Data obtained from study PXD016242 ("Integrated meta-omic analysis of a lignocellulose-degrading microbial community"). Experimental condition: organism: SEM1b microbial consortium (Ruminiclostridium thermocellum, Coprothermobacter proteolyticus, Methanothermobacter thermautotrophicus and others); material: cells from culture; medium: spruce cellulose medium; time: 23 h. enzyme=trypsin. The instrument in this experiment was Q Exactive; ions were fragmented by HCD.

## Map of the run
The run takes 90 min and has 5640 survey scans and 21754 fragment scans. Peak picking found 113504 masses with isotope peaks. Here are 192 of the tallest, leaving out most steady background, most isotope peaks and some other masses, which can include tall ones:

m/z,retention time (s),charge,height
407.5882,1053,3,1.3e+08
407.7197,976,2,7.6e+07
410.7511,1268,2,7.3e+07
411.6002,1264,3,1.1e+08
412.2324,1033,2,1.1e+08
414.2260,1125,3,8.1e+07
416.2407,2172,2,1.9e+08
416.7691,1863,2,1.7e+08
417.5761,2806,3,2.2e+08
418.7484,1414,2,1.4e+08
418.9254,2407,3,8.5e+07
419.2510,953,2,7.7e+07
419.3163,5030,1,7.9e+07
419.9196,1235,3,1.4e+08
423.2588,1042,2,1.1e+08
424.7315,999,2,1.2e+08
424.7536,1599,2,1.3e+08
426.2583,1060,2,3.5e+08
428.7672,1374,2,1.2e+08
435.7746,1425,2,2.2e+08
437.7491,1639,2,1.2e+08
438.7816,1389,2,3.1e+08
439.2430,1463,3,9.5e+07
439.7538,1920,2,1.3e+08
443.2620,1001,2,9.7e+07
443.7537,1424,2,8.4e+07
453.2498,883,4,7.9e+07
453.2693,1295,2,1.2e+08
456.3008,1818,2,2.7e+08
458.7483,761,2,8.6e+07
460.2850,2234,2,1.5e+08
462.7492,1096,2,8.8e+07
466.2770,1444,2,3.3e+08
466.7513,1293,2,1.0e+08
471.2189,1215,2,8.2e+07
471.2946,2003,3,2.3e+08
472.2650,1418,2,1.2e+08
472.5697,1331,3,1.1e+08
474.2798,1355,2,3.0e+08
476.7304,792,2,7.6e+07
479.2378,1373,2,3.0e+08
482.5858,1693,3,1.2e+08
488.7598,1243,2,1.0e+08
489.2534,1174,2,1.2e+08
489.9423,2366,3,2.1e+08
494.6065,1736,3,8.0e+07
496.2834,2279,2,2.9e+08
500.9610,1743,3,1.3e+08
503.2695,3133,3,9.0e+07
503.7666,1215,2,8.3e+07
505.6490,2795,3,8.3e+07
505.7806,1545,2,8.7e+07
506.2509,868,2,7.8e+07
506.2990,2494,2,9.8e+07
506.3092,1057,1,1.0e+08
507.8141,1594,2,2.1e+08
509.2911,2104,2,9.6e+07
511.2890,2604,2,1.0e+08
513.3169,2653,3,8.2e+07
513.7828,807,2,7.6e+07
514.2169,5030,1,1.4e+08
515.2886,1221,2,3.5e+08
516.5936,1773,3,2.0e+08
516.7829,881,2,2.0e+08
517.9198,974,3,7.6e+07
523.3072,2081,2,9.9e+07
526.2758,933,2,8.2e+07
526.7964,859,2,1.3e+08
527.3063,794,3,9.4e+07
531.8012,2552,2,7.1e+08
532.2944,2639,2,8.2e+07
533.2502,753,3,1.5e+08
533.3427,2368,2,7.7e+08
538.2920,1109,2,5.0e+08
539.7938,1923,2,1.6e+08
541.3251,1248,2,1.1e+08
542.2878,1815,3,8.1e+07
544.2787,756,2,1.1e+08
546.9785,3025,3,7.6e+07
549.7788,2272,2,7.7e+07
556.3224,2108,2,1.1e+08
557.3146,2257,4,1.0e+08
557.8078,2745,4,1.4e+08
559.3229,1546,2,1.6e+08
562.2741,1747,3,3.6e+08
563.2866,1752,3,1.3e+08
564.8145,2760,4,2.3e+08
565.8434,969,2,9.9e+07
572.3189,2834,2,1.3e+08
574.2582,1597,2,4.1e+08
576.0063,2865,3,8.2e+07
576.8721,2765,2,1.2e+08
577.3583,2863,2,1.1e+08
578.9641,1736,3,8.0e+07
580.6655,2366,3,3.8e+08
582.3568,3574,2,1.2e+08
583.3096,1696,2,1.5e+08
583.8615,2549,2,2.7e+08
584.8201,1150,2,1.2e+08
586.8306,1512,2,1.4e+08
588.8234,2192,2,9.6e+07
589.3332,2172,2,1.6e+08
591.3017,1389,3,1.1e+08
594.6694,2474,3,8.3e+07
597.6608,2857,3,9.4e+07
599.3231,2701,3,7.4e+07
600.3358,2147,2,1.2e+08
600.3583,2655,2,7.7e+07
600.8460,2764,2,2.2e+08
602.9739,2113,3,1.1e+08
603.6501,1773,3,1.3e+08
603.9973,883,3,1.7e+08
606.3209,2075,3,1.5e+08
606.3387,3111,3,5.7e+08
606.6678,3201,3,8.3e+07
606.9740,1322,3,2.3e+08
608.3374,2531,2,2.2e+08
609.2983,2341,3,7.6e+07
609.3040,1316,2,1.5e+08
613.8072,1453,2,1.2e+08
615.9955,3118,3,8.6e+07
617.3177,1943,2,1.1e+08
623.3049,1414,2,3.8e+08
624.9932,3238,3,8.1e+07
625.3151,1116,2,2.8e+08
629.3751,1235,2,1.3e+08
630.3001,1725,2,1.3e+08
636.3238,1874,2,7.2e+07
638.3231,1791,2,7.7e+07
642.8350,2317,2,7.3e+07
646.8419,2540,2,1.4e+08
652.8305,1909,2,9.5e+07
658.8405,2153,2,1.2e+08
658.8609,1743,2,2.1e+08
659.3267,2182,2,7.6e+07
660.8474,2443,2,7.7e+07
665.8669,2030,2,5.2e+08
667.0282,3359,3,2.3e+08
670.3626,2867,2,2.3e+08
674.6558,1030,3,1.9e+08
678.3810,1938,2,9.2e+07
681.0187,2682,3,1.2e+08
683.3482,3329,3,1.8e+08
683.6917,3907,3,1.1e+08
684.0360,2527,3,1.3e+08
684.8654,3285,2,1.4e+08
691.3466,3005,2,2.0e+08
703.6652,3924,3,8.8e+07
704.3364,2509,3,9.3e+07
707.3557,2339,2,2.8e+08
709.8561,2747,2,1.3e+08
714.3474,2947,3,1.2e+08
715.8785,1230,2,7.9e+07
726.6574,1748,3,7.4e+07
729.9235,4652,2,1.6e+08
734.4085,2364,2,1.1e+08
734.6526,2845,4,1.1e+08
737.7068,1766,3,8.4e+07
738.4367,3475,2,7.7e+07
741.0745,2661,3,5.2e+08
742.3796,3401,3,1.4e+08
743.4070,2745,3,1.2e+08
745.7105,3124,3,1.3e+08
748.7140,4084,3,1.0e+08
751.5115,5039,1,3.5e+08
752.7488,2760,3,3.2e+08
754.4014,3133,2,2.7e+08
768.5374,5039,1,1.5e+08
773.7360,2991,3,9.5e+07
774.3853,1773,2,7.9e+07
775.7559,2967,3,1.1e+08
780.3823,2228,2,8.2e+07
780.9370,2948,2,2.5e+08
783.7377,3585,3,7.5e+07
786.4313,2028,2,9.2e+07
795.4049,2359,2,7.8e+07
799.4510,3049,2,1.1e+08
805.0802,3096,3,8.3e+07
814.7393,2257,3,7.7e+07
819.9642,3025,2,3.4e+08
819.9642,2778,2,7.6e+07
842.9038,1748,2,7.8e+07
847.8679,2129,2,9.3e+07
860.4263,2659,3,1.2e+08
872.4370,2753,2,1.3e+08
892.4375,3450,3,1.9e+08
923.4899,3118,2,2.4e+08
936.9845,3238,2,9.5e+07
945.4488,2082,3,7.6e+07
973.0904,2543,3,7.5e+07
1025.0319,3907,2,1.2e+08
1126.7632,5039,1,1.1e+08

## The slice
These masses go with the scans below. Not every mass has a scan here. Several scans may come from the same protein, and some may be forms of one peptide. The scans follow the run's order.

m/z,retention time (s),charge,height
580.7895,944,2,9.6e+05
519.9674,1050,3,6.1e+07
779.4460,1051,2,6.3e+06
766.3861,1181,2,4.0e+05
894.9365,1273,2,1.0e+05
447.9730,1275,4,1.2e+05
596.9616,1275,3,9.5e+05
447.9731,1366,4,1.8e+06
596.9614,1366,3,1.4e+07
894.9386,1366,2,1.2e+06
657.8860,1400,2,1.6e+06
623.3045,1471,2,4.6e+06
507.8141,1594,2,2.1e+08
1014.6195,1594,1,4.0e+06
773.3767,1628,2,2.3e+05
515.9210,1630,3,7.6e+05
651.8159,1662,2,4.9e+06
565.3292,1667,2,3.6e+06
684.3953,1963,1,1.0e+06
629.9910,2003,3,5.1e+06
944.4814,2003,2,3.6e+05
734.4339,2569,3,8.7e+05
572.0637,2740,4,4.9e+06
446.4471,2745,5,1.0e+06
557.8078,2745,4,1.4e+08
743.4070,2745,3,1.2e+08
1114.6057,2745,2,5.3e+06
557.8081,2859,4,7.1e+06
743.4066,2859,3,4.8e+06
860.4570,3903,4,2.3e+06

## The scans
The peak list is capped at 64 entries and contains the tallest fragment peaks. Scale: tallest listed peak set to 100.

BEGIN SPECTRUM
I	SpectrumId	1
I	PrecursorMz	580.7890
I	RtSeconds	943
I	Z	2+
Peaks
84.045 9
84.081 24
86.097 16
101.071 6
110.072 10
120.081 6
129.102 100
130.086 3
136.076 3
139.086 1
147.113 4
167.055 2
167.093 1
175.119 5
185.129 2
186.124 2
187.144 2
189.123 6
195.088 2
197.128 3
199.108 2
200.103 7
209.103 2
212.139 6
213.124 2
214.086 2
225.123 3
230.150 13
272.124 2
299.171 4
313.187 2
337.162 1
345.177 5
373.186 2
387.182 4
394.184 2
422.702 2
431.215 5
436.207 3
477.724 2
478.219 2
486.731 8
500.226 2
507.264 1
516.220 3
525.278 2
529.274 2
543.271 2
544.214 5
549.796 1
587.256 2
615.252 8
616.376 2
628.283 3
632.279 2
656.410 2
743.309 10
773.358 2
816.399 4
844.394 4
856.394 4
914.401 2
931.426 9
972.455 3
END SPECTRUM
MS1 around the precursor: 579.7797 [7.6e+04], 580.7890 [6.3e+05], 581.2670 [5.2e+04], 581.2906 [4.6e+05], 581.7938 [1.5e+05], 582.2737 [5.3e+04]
Marked peaks:
- y2 +LG, 189.123
- y5 +HAQ, 525.278
- y8 +SFG, 816.399
- y9 +D, 931.426
- b2 +TK, 230.150
- b3 +D, 345.177
- b7, 773.358
- b7^2+, 387.182
- b8 +A, 844.394
- b8^2+, 422.702
- b9 +Q, 972.455
- b9^2+, 486.731
- b10^2+ +L, 543.271
- y3-H2O, 299.171
- y9-NH3, 914.401
- b2-H2O, 212.139
- b2-NH3, 213.124
- b9-H2O^2+, 477.724
- b9-NH3^2+, 478.219
- int(AQL), 313.187
- int(HAQ), 337.162
- int(GHAQ), 394.184
- imm Q-NH3, 84.045
- imm K-NH3, 84.081
- imm L/I, 86.097
- imm Q, 101.071
- imm H, 110.072
- imm F, 120.081
First choice: TKDSFGHAQLG [almost certain]
Source protein: Pyrophosphate--fructose 6-phosphate 1-phosphotransferase (pfp, A3DCA6, Acetivibrio thermocellus)

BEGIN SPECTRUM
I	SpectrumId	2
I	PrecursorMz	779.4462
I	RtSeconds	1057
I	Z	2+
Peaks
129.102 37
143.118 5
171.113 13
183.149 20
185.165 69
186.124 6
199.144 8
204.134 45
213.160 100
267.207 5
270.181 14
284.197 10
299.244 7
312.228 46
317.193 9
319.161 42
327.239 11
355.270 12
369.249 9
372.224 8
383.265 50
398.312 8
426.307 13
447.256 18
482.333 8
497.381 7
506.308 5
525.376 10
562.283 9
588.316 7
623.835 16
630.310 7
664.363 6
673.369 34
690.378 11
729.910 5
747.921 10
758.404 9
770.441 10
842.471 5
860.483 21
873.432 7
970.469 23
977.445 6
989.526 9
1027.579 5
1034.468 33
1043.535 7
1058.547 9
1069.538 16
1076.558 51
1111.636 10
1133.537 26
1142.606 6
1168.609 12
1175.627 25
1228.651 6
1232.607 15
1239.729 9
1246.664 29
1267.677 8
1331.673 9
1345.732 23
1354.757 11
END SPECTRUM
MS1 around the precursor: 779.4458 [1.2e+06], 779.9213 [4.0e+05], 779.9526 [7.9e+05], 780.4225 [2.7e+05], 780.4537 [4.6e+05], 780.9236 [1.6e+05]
Marked peaks:
- y2 +GK, 204.134
- y3 +N[Deamidated], 319.161
- y4 +K, 447.256
- y5 +D, 562.283
- y6 +K, 690.378
- y8 +GI, 860.483
- y9 +E, 989.526
- y10 +S, 1076.558
- y11 +V, 1175.627
- y11^2+, 588.316
- y12 +A, 1246.664
- y12^2+, 623.835
- y13 +V, 1345.732
- y13^2+, 673.369
- y14^2+ +I, 729.910
- b2 +VI, 213.160
- b3 +V, 312.228
- b4 +A, 383.265
- b5 +V, 482.333
- b11, 1111.636
- b12 +K, 1239.729
- b13 +N[Deamidated], 1354.757
- y1-H2O, 129.102
- y2-H2O, 186.124
- y8-H2O, 842.471
- y10-H2O, 1058.547
- y12-H2O, 1228.651
- y13-H2O^2+, 664.363
- a2, 185.165
- a4, 355.270
- prec-H2O^2+, 770.441
- int(VA-CO), 143.118
- int(VA), 171.113
- int(VAV), 270.181
- int(IVA), 284.197
- int(KDK), 372.224
First choice: VIVAVSEGIKDKN[Deamidated]GK [almost certain]
Source protein: Pyrophosphate--fructose 6-phosphate 1-phosphotransferase (pfp, A3DCA6, Acetivibrio thermocellus)

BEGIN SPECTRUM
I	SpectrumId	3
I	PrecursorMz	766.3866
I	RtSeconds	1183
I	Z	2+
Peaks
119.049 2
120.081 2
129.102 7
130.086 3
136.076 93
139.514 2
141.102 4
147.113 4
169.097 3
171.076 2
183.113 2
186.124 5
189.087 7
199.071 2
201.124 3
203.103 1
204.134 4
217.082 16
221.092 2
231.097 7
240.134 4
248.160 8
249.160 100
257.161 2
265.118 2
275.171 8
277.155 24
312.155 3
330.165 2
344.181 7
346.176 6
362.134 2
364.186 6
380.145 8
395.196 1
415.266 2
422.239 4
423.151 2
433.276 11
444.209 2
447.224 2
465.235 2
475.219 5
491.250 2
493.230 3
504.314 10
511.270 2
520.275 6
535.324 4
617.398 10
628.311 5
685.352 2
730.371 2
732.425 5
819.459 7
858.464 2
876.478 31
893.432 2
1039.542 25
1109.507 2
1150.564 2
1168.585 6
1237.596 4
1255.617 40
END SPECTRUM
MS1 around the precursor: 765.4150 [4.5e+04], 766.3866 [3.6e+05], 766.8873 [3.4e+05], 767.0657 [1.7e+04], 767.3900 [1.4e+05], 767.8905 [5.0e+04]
Marked peaks:
- y1 +K, 147.113
- y2 +T, 248.160
- y3 +K[Carbamidomethyl], 433.276
- y4 +A, 504.314
- y5 +L, 617.398
- y6 +D, 732.425
- y7 +S, 819.459
- y8 +G, 876.478
- y9 +Y, 1039.542
- y9^2+, 520.275
- y10 +E, 1168.585
- y11 +S, 1255.617
- y11^2+, 628.311
- b2 +YI, 277.155
- b3 +S, 364.186
- b4 +E, 493.230
- y1-H2O, 129.102
- y1-NH3, 130.086
- y3-H2O, 415.266
- y8-H2O, 858.464
- y9-H2O^2+, 511.270
- y10-H2O, 1150.564
- y11-H2O, 1237.596
- b3-H2O, 346.176
- b4-H2O, 475.219
- a2, 249.160
- a4, 465.235
- int(IS-H2O), 183.113
- int(SE-CO), 189.087
- int(SE-H2O), 199.071
- int(IS), 201.124
- int(SE), 217.082
- int(YG), 221.092
- int(AK[Carbamidomethyl]), 257.161
- int(ISE-H2O), 312.155
- int(ISE), 330.165
- int(SEY-H2O), 362.134
- int(SEY), 380.145
- int(YGSD), 423.151
- imm Y, 136.076
First choice: YISEYGSDLAK[Carbamidomethyl]TK [highly likely]
Source protein: Pyrophosphate--fructose 6-phosphate 1-phosphotransferase (pfp, A3DCA6, Acetivibrio thermocellus)

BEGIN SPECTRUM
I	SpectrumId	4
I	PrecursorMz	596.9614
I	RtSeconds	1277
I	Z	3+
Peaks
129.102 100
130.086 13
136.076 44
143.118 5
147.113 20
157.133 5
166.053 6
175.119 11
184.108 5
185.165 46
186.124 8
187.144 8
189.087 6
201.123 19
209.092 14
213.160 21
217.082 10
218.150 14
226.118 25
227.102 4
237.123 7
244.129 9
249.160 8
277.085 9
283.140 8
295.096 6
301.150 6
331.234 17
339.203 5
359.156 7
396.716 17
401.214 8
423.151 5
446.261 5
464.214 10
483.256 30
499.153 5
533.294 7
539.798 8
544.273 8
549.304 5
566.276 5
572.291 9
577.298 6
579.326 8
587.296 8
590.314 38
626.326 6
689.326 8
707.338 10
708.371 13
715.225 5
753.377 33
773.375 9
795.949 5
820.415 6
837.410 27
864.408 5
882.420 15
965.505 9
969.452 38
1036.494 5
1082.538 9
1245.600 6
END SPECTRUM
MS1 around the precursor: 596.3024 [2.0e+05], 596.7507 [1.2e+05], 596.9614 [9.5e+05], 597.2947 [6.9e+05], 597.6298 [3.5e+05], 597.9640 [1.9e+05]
Marked peaks:
- y1 +K, 147.113
- y2 +A, 218.150
- y3 +L, 331.234
- y4 +D, 446.261
- y5 +S, 533.294
- y6 +G, 590.314
- y7 +Y, 753.377
- y8 +E, 882.420
- y9 +S, 969.452
- y10 +I, 1082.538
- y11 +Y, 1245.600
- y14^2+ +N[Deamidated]GK, 773.375
- b2 +DK, 244.129
- b3 +N[Deamidated], 359.156
- b5 +GK, 544.273
- b6 +Y, 707.338
- b7 +I, 820.415
- b9 +SE, 1036.494
- y1-H2O, 129.102
- y1-NH3, 130.086
- y2-NH3, 201.123
- y8-H2O, 864.408
- b2-H2O, 226.118
- b2-NH3, 227.102
- b6-H2O, 689.326
- int(GK), 186.124
- int(SE-CO), 189.087
- int(SE), 217.082
- int(KN[Deamidated]G), 301.150
- int(YGSD), 423.151
- int(N[Deamidated]GKY), 464.214
- imm Y, 136.076
First choice: DKN[Deamidated]GKYISEYGSDLAK [almost certain]
Source protein: Pyrophosphate--fructose 6-phosphate 1-phosphotransferase (pfp, A3DCA6, Acetivibrio thermocellus)

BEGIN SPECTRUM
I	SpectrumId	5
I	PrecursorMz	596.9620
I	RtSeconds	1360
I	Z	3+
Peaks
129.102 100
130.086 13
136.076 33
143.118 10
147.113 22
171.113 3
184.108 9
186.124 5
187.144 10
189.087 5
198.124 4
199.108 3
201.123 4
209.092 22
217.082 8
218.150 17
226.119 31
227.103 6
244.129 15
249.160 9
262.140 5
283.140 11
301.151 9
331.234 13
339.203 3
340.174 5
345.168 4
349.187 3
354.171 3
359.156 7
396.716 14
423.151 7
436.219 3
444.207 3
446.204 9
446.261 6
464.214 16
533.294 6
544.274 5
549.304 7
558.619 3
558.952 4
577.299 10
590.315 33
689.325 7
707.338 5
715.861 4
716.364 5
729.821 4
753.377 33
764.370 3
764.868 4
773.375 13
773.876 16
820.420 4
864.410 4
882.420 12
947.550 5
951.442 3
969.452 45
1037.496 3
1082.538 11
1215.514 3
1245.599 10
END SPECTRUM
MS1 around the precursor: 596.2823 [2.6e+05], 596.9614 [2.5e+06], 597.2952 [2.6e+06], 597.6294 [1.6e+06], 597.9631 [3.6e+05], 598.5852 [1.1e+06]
Same precursor as scan 4. Shared peaks include that scan's y5, y6, y7, y8, y9, y10, y11 and y14^2+.
Marked peaks:
- y1 +K, 147.113
- y2 +A, 218.150
- y3 +L, 331.234
- y4 +D, 446.261
- y5 +S, 533.294
- y6 +G, 590.315
- y7 +Y, 753.377
- y8 +E, 882.420
- y9 +S, 969.452
- y10 +I, 1082.538
- y11 +Y, 1245.599
- y13^2+ +GK, 715.861
- y14^2+ +N[Deamidated], 773.375
- y15^3+ +K, 558.619
- b2 +DK, 244.129
- b3 +N[Deamidated], 359.156
- b5 +GK, 544.274
- b6 +Y, 707.338
- b6^2+, 354.171
- b7 +I, 820.420
- b13^2+, 729.821
- y1-H2O, 129.102
- y1-NH3, 130.086
- y2-NH3, 201.123
- y8-H2O, 864.410
- y9-H2O, 951.442
- y14-H2O^2+, 764.370
- y14-NH3^2+, 764.868
- b2-H2O, 226.119
- b2-NH3, 227.103
- b6-H2O, 689.325
- b6-H2O^2+, 345.168
- int(GK), 186.124
- int(SE-CO), 189.087
- int(SE), 217.082
- int(KN[Deamidated]G), 301.151
- int(GKY), 349.187
- int(YGSD), 423.151
- int(N[Deamidated]GKY), 464.214
- imm Y, 136.076
- y15^3+ iso1, 558.952
- y13^2+ iso1, 716.364
- y14^2+ iso1, 773.876
First choice: DKN[Deamidated]GKYISEYGSDLAK [almost certain]
Source protein: Pyrophosphate--fructose 6-phosphate 1-phosphotransferase (pfp, A3DCA6, Acetivibrio thermocellus)

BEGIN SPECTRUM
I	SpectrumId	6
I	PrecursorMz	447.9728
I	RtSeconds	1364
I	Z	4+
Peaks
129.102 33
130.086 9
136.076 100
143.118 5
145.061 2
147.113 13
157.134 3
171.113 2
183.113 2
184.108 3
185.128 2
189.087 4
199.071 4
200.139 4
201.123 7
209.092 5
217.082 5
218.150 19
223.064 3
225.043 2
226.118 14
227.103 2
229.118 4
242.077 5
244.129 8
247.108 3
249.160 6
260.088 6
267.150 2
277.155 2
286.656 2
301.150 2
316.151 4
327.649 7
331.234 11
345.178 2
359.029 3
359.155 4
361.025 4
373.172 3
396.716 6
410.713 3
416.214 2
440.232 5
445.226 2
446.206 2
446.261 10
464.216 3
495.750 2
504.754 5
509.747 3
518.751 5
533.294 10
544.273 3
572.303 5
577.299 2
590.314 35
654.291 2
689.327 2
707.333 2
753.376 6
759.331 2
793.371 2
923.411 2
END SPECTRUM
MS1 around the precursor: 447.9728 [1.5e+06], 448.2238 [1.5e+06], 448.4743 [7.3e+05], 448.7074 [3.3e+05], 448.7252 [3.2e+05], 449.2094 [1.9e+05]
The same neutral mass as scan 4, at another charge. Shared peaks include that scan's b6, y1, y2, y3, y4, y5, y6 and y7.
Marked peaks:
- y1 +K, 147.113
- y2 +A, 218.150
- y3 +L, 331.234
- y4 +D, 446.261
- y5 +S, 533.294
- y5^2+, 267.150
- y6 +G, 590.314
- y7 +Y, 753.376
- b2 +DK, 244.129
- b3 +N[Deamidated], 359.155
- b5 +GK, 544.273
- b6 +Y, 707.333
- b7^2+ +I, 410.713
- b9^2+ +SE, 518.751
- y1-H2O, 129.102
- y1-NH3, 130.086
- y2-H2O, 200.139
- y2-NH3, 201.123
- y6-H2O, 572.303
- y6-H2O^2+, 286.656
- b2-H2O, 226.118
- b2-NH3, 227.103
- b6-H2O, 689.327
- b8-H2O^2+, 445.226
- b9-H2O^2+, 509.747
- int(GS), 145.061
- int(LA-CO), 157.134
- int(LA), 185.128
- int(SE-CO), 189.087
- int(SE-H2O), 199.071
- int(SE), 217.082
- int(DL), 229.118
- int(GSD-H2O), 242.077
- int(YI-CO), 249.160
- int(GSD), 260.088
- int(YI), 277.155
- int(KN[Deamidated]G), 301.150
- int(SDL), 316.151
- int(GSDL), 373.172
- int(N[Deamidated]GKY), 464.216
- imm Y, 136.076
First choice: DKN[Deamidated]GKYISEYGSDLAK [almost certain]
Source protein: Pyrophosphate--fructose 6-phosphate 1-phosphotransferase (pfp, A3DCA6, Acetivibrio thermocellus)

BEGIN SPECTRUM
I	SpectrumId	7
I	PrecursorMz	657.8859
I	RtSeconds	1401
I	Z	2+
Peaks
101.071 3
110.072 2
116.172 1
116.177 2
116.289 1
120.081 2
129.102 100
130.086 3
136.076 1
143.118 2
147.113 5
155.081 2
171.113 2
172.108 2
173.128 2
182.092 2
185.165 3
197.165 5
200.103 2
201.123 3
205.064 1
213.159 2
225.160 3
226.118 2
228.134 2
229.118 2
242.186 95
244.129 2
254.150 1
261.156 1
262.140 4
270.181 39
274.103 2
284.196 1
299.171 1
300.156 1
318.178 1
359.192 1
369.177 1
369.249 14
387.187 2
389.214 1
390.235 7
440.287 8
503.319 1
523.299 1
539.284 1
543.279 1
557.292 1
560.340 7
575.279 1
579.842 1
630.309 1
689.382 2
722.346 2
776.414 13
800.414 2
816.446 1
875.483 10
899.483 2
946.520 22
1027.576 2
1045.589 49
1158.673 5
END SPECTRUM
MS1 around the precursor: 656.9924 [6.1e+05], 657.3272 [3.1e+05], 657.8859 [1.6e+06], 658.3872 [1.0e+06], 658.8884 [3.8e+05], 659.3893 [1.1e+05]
Marked peaks:
- y1 +K, 147.113
- y2 +D, 262.140
- y3 +K, 390.235
- y4 +I, 503.319
- y5 +G, 560.340
- y6 +E, 689.382
- y7 +S, 776.414
- y8 +V, 875.483
- y9 +A, 946.520
- y10 +V, 1045.589
- y10^2+, 523.299
- y11 +I, 1158.673
- y11^2+, 579.842
- b2 +[Carbamidomethyl]-VI, 270.181
- b3 +V, 369.249
- b4 +A, 440.287
- y1-NH3, 130.086
- y2-H2O, 244.129
- y10-H2O, 1027.576
- a1, 129.102
- a2, 242.186
- int(VA-CO), 143.118
- int(VA), 171.113
- int(IV-CO), 185.165
- int(IV), 213.159
- int(SEG), 274.103
- int(IVA), 284.196
- int(EGI), 300.156
- int(AVSE), 387.187
First choice: [Carbamidomethyl]-VIVAVSEGIKDK [more likely than not]
Source protein: Pyrophosphate--fructose 6-phosphate 1-phosphotransferase (pfp, A3DCA6, Acetivibrio thermocellus), if the peptide is right

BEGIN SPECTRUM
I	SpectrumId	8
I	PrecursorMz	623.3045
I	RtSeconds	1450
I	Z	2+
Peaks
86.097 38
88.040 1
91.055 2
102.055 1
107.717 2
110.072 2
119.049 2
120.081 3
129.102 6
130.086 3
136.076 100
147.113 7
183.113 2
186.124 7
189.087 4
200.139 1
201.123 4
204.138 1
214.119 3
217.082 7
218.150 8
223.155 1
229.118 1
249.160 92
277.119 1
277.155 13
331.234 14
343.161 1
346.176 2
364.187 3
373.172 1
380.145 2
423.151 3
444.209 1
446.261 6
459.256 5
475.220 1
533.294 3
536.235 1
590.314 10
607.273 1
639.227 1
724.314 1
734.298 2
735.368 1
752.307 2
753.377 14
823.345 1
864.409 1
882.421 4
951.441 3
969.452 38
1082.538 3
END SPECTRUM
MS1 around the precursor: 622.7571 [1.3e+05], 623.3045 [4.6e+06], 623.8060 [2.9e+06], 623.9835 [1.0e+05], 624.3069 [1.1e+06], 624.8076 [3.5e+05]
Compared with scan 3, the neutral mass is about 286.16 Da lighter. The peaks in common include that scan's b2, b3 and y1. Shifted by that mass: scan 3's y4 to 218.150 (y2 here), y5 to 331.234 (y3 here), y6 to 446.261 (y4 here), y7 to 533.294 (y5 here), y8 to 590.314 (y6 here).
Marked peaks:
- y1 +K, 147.113
- y2 +A, 218.150
- y3 +L, 331.234
- y4 +D, 446.261
- y5 +S, 533.294
- y6 +G, 590.314
- y7 +Y, 753.377
- y8 +E, 882.421
- y9 +S, 969.452
- y10 +I, 1082.538
- b2 +YI, 277.155
- b3 +S, 364.187
- y1-H2O, 129.102
- y1-NH3, 130.086
- y2-H2O, 200.139
- y2-NH3, 201.123
- y7-H2O, 735.368
- y8-H2O, 864.409
- y9-H2O, 951.441
- b3-H2O, 346.176
- b4-H2O, 475.220
- a2, 249.160
- int(SE-CO), 189.087
- int(SE), 217.082
- int(DL), 229.118
- int(GSDL), 373.172
- int(SEY), 380.145
- int(YGSD), 423.151
- imm L/I, 86.097
- imm D, 88.040
- imm E, 102.055
- imm Y, 136.076
First choice: YISEYGSDLAK [almost certain]
Source protein: Pyrophosphate--fructose 6-phosphate 1-phosphotransferase (pfp, A3DCA6, Acetivibrio thermocellus)

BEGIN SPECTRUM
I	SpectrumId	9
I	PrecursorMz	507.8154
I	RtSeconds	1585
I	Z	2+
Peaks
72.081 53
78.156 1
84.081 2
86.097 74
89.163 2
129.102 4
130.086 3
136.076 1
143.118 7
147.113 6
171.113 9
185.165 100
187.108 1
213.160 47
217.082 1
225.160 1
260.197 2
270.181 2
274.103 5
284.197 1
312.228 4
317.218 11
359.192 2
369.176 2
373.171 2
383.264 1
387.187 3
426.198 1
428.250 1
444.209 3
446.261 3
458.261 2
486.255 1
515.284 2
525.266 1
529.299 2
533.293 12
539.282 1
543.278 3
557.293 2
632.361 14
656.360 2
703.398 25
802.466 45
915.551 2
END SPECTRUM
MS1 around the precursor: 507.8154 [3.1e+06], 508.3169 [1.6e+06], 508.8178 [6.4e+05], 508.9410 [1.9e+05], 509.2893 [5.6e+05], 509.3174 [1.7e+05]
Compared with scan 2, the neutral mass is about 543.26 Da lighter. Shared peaks include scan 2's b2, b3 and b4. Moved by the same mass: scan 2's y6 to 147.113 (y1 here), y8 to 317.218 (y3 here), y9 to 446.261 (y4 here), y10 to 533.293 (y5 here), y11 to 632.361 (y6 here).
Marked peaks:
- y1 +K, 147.113
- y2 +I, 260.197
- y3 +G, 317.218
- y4 +E, 446.261
- y5 +S, 533.293
- y6 +V, 632.361
- y7 +A, 703.398
- y8 +V, 802.466
- y9 +I, 915.551
- b2 +VI, 213.160
- b3 +V, 312.228
- b4 +A, 383.264
- y1-H2O, 129.102
- y1-NH3, 130.086
- y4-H2O, 428.250
- y5-H2O, 515.284
- a2, 185.165
- int(VA-CO), 143.118
- int(VA), 171.113
- int(VS), 187.108
- int(SE), 217.082
- int(VAV), 270.181
- int(SEG), 274.103
- int(IVA), 284.197
- int(VSEG), 373.171
- int(AVSE), 387.187
- imm V, 72.081
- imm K-NH3, 84.081
- imm L/I, 86.097
First choice: VIVAVSEGIK [almost certain]
Source protein: Pyrophosphate--fructose 6-phosphate 1-phosphotransferase (pfp, A3DCA6, Acetivibrio thermocellus)

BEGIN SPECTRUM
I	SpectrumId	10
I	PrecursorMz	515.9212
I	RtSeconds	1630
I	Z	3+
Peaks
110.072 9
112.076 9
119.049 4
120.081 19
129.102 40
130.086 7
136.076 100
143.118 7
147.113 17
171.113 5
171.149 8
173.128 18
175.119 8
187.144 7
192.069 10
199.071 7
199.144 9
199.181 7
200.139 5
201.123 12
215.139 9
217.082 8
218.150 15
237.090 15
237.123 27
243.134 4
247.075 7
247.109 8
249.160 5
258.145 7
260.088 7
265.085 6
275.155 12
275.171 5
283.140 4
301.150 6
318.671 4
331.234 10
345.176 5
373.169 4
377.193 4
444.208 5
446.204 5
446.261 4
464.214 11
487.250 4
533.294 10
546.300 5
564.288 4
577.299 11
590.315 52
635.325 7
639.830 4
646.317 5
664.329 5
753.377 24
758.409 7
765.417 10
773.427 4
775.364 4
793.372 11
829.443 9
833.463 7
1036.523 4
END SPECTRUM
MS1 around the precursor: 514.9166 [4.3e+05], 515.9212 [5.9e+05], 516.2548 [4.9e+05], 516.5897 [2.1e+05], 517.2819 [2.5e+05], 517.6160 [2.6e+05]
Against scan 6, the neutral mass is about 243.12 Da lighter. Recurring here: that scan's y1, y2, y3, y4, y5, y6 and y7. Shifted by that mass: that scan's b5 to 301.150 (b3 here), b6 to 464.214 (b4 here).
Marked peaks:
- y1 +K, 147.113
- y2 +A, 218.150
- y3 +L, 331.234
- y4 +D, 446.261
- y5 +S, 533.294
- y6 +G, 590.315
- y7 +Y, 753.377
- y7^2+, 377.193
- b3 +N[Deamidated]GK, 301.150
- b4 +Y, 464.214
- b5 +I, 577.299
- b6 +S, 664.329
- b7 +E, 793.372
- y1-H2O, 129.102
- y1-NH3, 130.086
- y2-H2O, 200.139
- y2-NH3, 201.123
- y5-H2O^2+, 258.145
- b3-H2O, 283.140
- b4-H2O, 446.204
- b6-H2O, 646.317
- b7-H2O, 775.364
- int(SE-H2O), 199.071
- int(SE), 217.082
- int(GSD), 260.088
- int(GSDL), 373.169
- imm Y, 136.076
First choice: N[Deamidated]GKYISEYGSDLAK [almost certain]
Source protein: Pyrophosphate--fructose 6-phosphate 1-phosphotransferase (pfp, A3DCA6, Acetivibrio thermocellus)

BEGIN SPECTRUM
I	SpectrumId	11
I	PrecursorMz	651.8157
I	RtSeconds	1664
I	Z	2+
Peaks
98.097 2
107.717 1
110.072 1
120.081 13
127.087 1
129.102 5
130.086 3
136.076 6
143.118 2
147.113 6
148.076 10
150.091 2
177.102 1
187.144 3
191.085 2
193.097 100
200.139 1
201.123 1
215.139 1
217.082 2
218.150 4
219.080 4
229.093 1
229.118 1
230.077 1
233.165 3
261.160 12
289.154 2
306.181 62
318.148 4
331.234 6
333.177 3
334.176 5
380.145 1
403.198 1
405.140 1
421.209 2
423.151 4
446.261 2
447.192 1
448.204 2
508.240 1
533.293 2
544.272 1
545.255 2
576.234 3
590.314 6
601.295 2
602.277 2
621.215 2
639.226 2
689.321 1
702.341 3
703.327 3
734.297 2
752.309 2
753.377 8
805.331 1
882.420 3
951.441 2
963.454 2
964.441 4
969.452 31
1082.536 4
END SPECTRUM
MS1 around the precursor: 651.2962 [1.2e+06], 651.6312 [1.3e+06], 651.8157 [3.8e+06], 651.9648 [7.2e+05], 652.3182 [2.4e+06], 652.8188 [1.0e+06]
Compared with scan 8, the neutral mass is about 57.02 Da heavier. The peaks in common include scan 8's y3, y4, y5, y6, y7, y8, y9 and y10. Shifted by that mass: that scan's b2 to 334.176, b3 to 421.209.
Marked peaks:
- y1 +K, 147.113
- y2 +A, 218.150
- y3 +L, 331.234
- y4 +D, 446.261
- y5 +S, 533.293
- y6 +G, 590.314
- y7 +Y, 753.377
- y8 +E, 882.420
- y9 +S, 969.452
- y10 +I, 1082.536
- b2 +[Carbamidomethyl]-YI, 334.176
- b3 +S, 421.209
- y1-H2O, 129.102
- y1-NH3, 130.086
- y2-H2O, 200.139
- y2-NH3, 201.123
- y9-H2O, 951.441
- b3-H2O, 403.198
- a1, 193.097
- a2, 306.181
- int(SE), 217.082
- int(DL), 229.118
- int(SEY), 380.145
- int(YGSD), 423.151
- imm Y, 136.076
First choice: [Carbamidomethyl]-YISEYGSDLAK [highly likely]
Source protein: Pyrophosphate--fructose 6-phosphate 1-phosphotransferase (pfp, A3DCA6, Acetivibrio thermocellus)

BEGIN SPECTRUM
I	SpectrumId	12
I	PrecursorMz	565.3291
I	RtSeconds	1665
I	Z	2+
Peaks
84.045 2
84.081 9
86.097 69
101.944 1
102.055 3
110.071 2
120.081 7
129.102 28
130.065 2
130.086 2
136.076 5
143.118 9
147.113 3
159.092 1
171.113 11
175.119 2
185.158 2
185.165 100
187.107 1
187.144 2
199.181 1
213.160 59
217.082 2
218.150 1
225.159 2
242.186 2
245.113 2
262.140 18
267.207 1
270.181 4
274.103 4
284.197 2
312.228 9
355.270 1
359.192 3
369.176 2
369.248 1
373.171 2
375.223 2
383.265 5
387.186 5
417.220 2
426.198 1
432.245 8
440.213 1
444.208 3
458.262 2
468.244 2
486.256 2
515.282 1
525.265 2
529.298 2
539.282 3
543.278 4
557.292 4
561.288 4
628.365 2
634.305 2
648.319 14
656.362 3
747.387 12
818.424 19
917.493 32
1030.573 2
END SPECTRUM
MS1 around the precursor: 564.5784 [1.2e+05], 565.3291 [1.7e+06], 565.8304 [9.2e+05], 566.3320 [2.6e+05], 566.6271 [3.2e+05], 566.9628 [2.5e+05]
Relative to scan 9, the neutral mass is about 115.03 Da heavier. The peaks in common include scan 9's b2, b3 and b4. Moved by the same mass: that scan's y1 to 262.140 (y2 here), y2 to 375.223 (y3 here), y3 to 432.245 (y4 here), y4 to 561.288 (y5 here), y5 to 648.319 (y6 here).
Marked peaks:
- y2 +KD, 262.140
- y3 +I, 375.223
- y4 +G, 432.245
- y5 +E, 561.288
- y6 +S, 648.319
- y7 +V, 747.387
- y8 +A, 818.424
- y9 +V, 917.493
- y10 +I, 1030.573
- b2 +VI, 213.160
- b3 +V, 312.228
- b4 +A, 383.265
- y2-NH3, 245.113
- y5-H2O, 543.278
- a2, 185.165
- a4, 355.270
- int(VA-CO), 143.118
- int(VA), 171.113
- int(VS), 187.107
- int(SE), 217.082
- int(IK), 242.186
- int(VAV), 270.181
- int(SEG), 274.103
- int(IVA), 284.197
- int(VSEG), 373.171
- int(AVSE), 387.186
- imm E-H2O, 84.045
- imm K-NH3, 84.081
- imm L/I, 86.097
- imm E, 102.055
First choice: VIVAVSEGIKD [almost certain]
Source protein: Pyrophosphate--fructose 6-phosphate 1-phosphotransferase (pfp, A3DCA6, Acetivibrio thermocellus)

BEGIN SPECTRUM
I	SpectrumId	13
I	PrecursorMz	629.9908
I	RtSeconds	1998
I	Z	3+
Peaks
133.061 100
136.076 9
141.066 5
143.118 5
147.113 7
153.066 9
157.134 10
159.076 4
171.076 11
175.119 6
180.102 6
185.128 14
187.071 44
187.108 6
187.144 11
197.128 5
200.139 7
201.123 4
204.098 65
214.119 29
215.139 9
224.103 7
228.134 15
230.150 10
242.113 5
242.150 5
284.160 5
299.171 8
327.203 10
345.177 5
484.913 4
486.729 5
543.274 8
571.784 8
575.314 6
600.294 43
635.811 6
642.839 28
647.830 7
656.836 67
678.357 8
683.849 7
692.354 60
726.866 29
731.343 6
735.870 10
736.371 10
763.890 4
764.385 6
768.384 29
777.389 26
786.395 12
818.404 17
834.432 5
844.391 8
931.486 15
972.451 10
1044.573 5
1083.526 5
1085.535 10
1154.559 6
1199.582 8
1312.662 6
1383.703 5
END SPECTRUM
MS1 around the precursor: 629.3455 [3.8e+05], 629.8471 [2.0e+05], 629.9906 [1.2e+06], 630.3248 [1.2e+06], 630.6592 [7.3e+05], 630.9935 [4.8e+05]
Relative to scan 1, the neutral mass is about 727.39 Da heavier. Shared peaks include scan 1's b2, b3, b8, b9, b9^2+ and b10^2+. Shifted by that mass, divided by the ion's charge: that scan's b8^2+ to 786.395 (b16^2+ here).
Marked peaks:
- y1 +N, 133.061
- y2 +A, 204.098
- y11, 1044.573
- b2 +TK, 230.150
- b3 +D, 345.177
- b8, 844.391
- b9 +Q, 972.451
- b9^2+, 486.729
- b10 +L, 1085.535
- b10^2+, 543.274
- b11^2+ +G, 571.784
- b12 +G, 1199.582
- b12^2+, 600.294
- b13 +L, 1312.662
- b13^2+, 656.836
- b14 +A, 1383.703
- b14^2+, 692.354
- b15^2+ +S, 735.870
- b16^2+ +T, 786.395
- y2-NH3, 187.071
- y3-H2O, 299.171
- y16-NH3^2+, 763.890
- b13-H2O^2+, 647.830
- b15-H2O^2+, 726.866
- b16-H2O^2+, 777.389
- int(AS-H2O), 141.066
- int(LA-CO), 157.134
- int(AS), 159.076
- int(LA), 185.128
- int(TL-CO), 187.144
- int(TL-H2O), 197.128
- int(TL), 215.139
- int(LGG), 228.134
- int(QL), 242.150
- b15^2+ iso1, 736.371
- y16-NH3^2+ iso1, 764.385
First choice: TKDSFGHAQLGGLASTLAN [almost certain]
Source protein: Pyrophosphate--fructose 6-phosphate 1-phosphotransferase (pfp, A3DCA6, Acetivibrio thermocellus)

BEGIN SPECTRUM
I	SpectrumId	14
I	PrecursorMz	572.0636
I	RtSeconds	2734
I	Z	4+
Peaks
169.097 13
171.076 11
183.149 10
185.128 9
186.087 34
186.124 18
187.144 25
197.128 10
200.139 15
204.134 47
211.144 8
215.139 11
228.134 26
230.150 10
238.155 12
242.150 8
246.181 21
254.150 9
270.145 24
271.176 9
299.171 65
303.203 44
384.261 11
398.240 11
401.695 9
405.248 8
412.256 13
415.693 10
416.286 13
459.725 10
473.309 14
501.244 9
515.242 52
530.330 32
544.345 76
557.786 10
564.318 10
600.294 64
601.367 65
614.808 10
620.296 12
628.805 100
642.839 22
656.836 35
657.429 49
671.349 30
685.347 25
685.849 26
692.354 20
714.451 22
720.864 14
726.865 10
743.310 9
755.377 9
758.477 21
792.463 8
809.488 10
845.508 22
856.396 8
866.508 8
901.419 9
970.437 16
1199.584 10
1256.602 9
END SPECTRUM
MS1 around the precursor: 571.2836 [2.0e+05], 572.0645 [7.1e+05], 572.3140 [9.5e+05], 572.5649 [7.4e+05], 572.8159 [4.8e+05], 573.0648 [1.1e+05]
Marked peaks:
- y2 +VK, 246.181
- y4 +NI, 473.309
- y5 +A, 544.345
- y6 +L, 657.429
- y7 +T, 758.477
- y8 +S, 845.508
- b2 +TK, 230.150
- b7^2+, 415.693
- b8 +A, 901.419
- b9^2+ +Q, 515.242
- b11 +LG, 1199.584
- b11^2+, 600.294
- b12 +G, 1256.602
- b12^2+, 628.805
- b13^2+ +L, 685.347
- b14^2+ +A, 720.864
- b12-NH3^2+, 620.296
- b15-H2O^2+, 755.377
- int(LGG), 228.134
- int(GLA), 242.150
- int(QLG), 299.171
- int(ANIV), 398.240
- int(LANI), 412.256
- b13^2+ iso1, 685.849
First choice: TKDSFGH[Carbamidomethyl]AQLGGLASTLANIVK [about even] / TK[Carbamidomethyl]DSFGHAQLGGLASTLANIVK [less likely] / [Carbamidomethyl]-TKDSFGHAQLGGLASTLANIVK [less likely] / TKD[Carbamidomethyl]SFGHAQLGGLASTLANIVK [less likely]
Source protein: Pyrophosphate--fructose 6-phosphate 1-phosphotransferase (pfp, A3DCA6, Acetivibrio thermocellus), if the peptide is right

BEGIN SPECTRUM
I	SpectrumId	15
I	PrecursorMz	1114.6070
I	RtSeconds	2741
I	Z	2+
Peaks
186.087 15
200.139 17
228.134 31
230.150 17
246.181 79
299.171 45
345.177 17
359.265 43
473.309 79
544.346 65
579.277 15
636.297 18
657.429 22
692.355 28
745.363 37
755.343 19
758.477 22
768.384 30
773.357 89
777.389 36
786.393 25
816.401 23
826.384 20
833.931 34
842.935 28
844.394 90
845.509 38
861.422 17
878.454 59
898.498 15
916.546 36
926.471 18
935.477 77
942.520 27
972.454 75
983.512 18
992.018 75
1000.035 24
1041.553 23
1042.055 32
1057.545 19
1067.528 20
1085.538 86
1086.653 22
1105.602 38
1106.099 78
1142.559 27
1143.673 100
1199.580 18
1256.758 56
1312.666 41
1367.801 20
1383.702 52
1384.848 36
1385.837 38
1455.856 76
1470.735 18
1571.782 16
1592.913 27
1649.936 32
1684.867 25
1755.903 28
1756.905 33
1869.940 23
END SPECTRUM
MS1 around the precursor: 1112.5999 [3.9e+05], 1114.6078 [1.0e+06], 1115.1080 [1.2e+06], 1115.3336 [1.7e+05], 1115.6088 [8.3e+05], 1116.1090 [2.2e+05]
Compared with scan 13, the neutral mass is about 340.25 Da heavier. Recurring here: scan 13's b8, b9, b10, b12, b13, b14, b14^2+ and b16^2+. Moved by the same mass: scan 13's y1 to 473.309 (y4 here), y2 to 544.346 (y5 here).
Marked peaks:
- y2 +VK, 246.181
- y3 +I, 359.265
- y4 +N, 473.309
- y5 +A, 544.346
- y6 +L, 657.429
- y7 +T, 758.477
- y8 +S, 845.509
- y9 +A, 916.546
- y11 +GL, 1086.653
- y12 +G, 1143.673
- y13 +L, 1256.758
- y15 +AQ, 1455.856
- y16 +H, 1592.913
- y17 +G, 1649.936
- y19^2+ +SF, 942.520
- y20^2+ +D, 1000.035
- b2 +TK, 230.150
- b3 +D, 345.177
- b5 +SF, 579.277
- b6 +G, 636.297
- b7 +H, 773.357
- b8 +A, 844.394
- b9 +Q, 972.454
- b10 +L, 1085.538
- b11 +G, 1142.559
- b12 +G, 1199.580
- b13 +L, 1312.666
- b14 +A, 1383.702
- b14^2+, 692.355
- b15 +S, 1470.735
- b16 +T, 1571.782
- b16^2+, 786.393
- b17 +L, 1684.867
- b17^2+, 842.935
- b18 +A, 1755.903
- b18^2+, 878.454
- b19 +N, 1869.940
- b19^2+, 935.477
- b20^2+ +I, 992.018
- b21^2+ +V, 1041.553
- y14-NH3, 1367.801
- b7-H2O, 755.343
- b8-H2O, 826.384
- b10-H2O, 1067.528
- b16-H2O^2+, 777.389
- b17-H2O^2+, 833.931
- b19-H2O^2+, 926.471
- b20-NH3^2+, 983.512
- a7, 745.363
- a8, 816.401
- a10, 1057.545
- prec-H2O^2+, 1105.602
- prec-NH3^2+, 1106.099
- int(AN), 186.087
- int(NI-CO), 200.139
- int(NI), 228.134
- int(QLG), 299.171
- b21^2+ iso1, 1042.055
- b18 iso1, 1756.905
First choice: TKDSFGHAQLGGLASTLANIVK [almost certain]
Source protein: Pyrophosphate--fructose 6-phosphate 1-phosphotransferase (pfp, A3DCA6, Acetivibrio thermocellus)

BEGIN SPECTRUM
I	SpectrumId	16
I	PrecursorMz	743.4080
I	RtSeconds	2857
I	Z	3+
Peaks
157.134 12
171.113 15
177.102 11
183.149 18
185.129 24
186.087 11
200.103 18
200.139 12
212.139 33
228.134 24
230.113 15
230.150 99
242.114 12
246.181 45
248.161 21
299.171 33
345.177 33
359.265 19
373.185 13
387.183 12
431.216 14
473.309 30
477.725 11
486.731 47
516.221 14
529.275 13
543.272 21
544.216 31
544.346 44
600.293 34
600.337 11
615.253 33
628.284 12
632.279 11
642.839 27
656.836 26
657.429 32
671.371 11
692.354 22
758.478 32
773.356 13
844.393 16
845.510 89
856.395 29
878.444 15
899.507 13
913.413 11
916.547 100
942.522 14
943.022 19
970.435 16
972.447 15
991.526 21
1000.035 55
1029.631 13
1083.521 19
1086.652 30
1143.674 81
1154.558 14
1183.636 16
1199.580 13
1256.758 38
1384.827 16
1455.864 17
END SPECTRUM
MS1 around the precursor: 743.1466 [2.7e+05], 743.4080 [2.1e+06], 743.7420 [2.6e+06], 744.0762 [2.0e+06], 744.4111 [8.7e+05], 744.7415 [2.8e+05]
Same neutral mass as scan 15, in a different charge state, but 2 min later. Recurring here: that scan's y8, y9, y11, y12, y13, y15, y19^2+ and y20^2+.
Marked peaks:
- y2 +VK, 246.181
- y3 +I, 359.265
- y4 +N, 473.309
- y5 +A, 544.346
- y6 +L, 657.429
- y7 +T, 758.478
- y8 +S, 845.510
- y9 +A, 916.547
- y10 +L, 1029.631
- y11 +G, 1086.652
- y12 +G, 1143.674
- y13 +L, 1256.758
- y14 +Q, 1384.827
- y15 +A, 1455.864
- y19^2+, 942.522
- y20^2+ +D, 1000.035
- b2 +TK, 230.150
- b3 +D, 345.177
- b7, 773.356
- b7^2+, 387.183
- b8 +A, 844.393
- b9 +Q, 972.447
- b9^2+, 486.731
- b10^2+ +L, 543.272
- b12 +GG, 1199.580
- b12^2+, 600.293
- b13^2+ +L, 656.836
- b14^2+ +A, 692.354
- y20-NH3^2+, 991.526
- b2-H2O, 212.139
- b9-H2O^2+, 477.725
- int(LA-CO), 157.134
- int(LG), 171.113
- int(LA), 185.129
- int(AN), 186.087
- int(AQ), 200.103
- int(NI-CO), 200.139
- int(NI), 228.134
- int(QLG), 299.171
- y19^2+ iso1, 943.022
First choice: TKDSFGHAQLGGLASTLANIVK [almost certain]
Source protein: Pyrophosphate--fructose 6-phosphate 1-phosphotransferase (pfp, A3DCA6, Acetivibrio thermocellus)

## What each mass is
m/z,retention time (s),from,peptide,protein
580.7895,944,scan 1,TKDSFGHAQLG,pfp
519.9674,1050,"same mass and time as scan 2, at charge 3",VIVAVSEGIKDKN[Deamidated]GK,pfp
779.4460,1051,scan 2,VIVAVSEGIKDKN[Deamidated]GK,pfp
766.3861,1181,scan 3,YISEYGSDLAK[Carbamidomethyl]TK,pfp
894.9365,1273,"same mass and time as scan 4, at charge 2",DKN[Deamidated]GKYISEYGSDLAK,pfp
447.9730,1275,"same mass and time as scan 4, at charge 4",DKN[Deamidated]GKYISEYGSDLAK,pfp
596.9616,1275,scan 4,DKN[Deamidated]GKYISEYGSDLAK,pfp
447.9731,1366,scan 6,DKN[Deamidated]GKYISEYGSDLAK,pfp
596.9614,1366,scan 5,DKN[Deamidated]GKYISEYGSDLAK,pfp
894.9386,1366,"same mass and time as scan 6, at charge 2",DKN[Deamidated]GKYISEYGSDLAK,pfp
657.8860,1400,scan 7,[Carbamidomethyl]-VIVAVSEGIKDK (uncertain),"pfp, if the peptide is right"
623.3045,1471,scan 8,YISEYGSDLAK,pfp
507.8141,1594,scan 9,VIVAVSEGIK,pfp
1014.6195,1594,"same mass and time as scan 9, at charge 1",VIVAVSEGIK,pfp
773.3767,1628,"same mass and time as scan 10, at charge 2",N[Deamidated]GKYISEYGSDLAK,pfp
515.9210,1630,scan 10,N[Deamidated]GKYISEYGSDLAK,pfp
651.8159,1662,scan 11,[Carbamidomethyl]-YISEYGSDLAK,pfp
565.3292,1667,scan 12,VIVAVSEGIKD,pfp
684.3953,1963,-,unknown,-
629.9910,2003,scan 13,TKDSFGHAQLGGLASTLAN,pfp
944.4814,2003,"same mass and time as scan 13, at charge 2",TKDSFGHAQLGGLASTLAN,pfp
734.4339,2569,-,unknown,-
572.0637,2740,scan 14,TKDSFGH[Carbamidomethyl]AQLGGLASTLANIVK (only a guess),"pfp, if the peptide is right"
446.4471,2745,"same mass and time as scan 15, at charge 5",TKDSFGHAQLGGLASTLANIVK,pfp
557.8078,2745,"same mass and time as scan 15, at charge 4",TKDSFGHAQLGGLASTLANIVK,pfp
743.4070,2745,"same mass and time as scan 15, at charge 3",TKDSFGHAQLGGLASTLANIVK,pfp
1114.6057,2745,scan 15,TKDSFGHAQLGGLASTLANIVK,pfp
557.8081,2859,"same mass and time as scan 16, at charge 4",TKDSFGHAQLGGLASTLANIVK,pfp
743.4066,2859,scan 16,TKDSFGHAQLGGLASTLANIVK,pfp
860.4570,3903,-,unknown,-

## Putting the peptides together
- Scans 1, 2, 3, 4, 5, 6, 8, 9, 10, 11, 12, 13, 15 and 16: 10 peptides of Pyrophosphate--fructose 6-phosphate 1-phosphotransferase (pfp, A3DCA6, Acetivibrio thermocellus). These scans cover residues 239-286 of its 415 residues. Scans 7 and 14 may belong here too.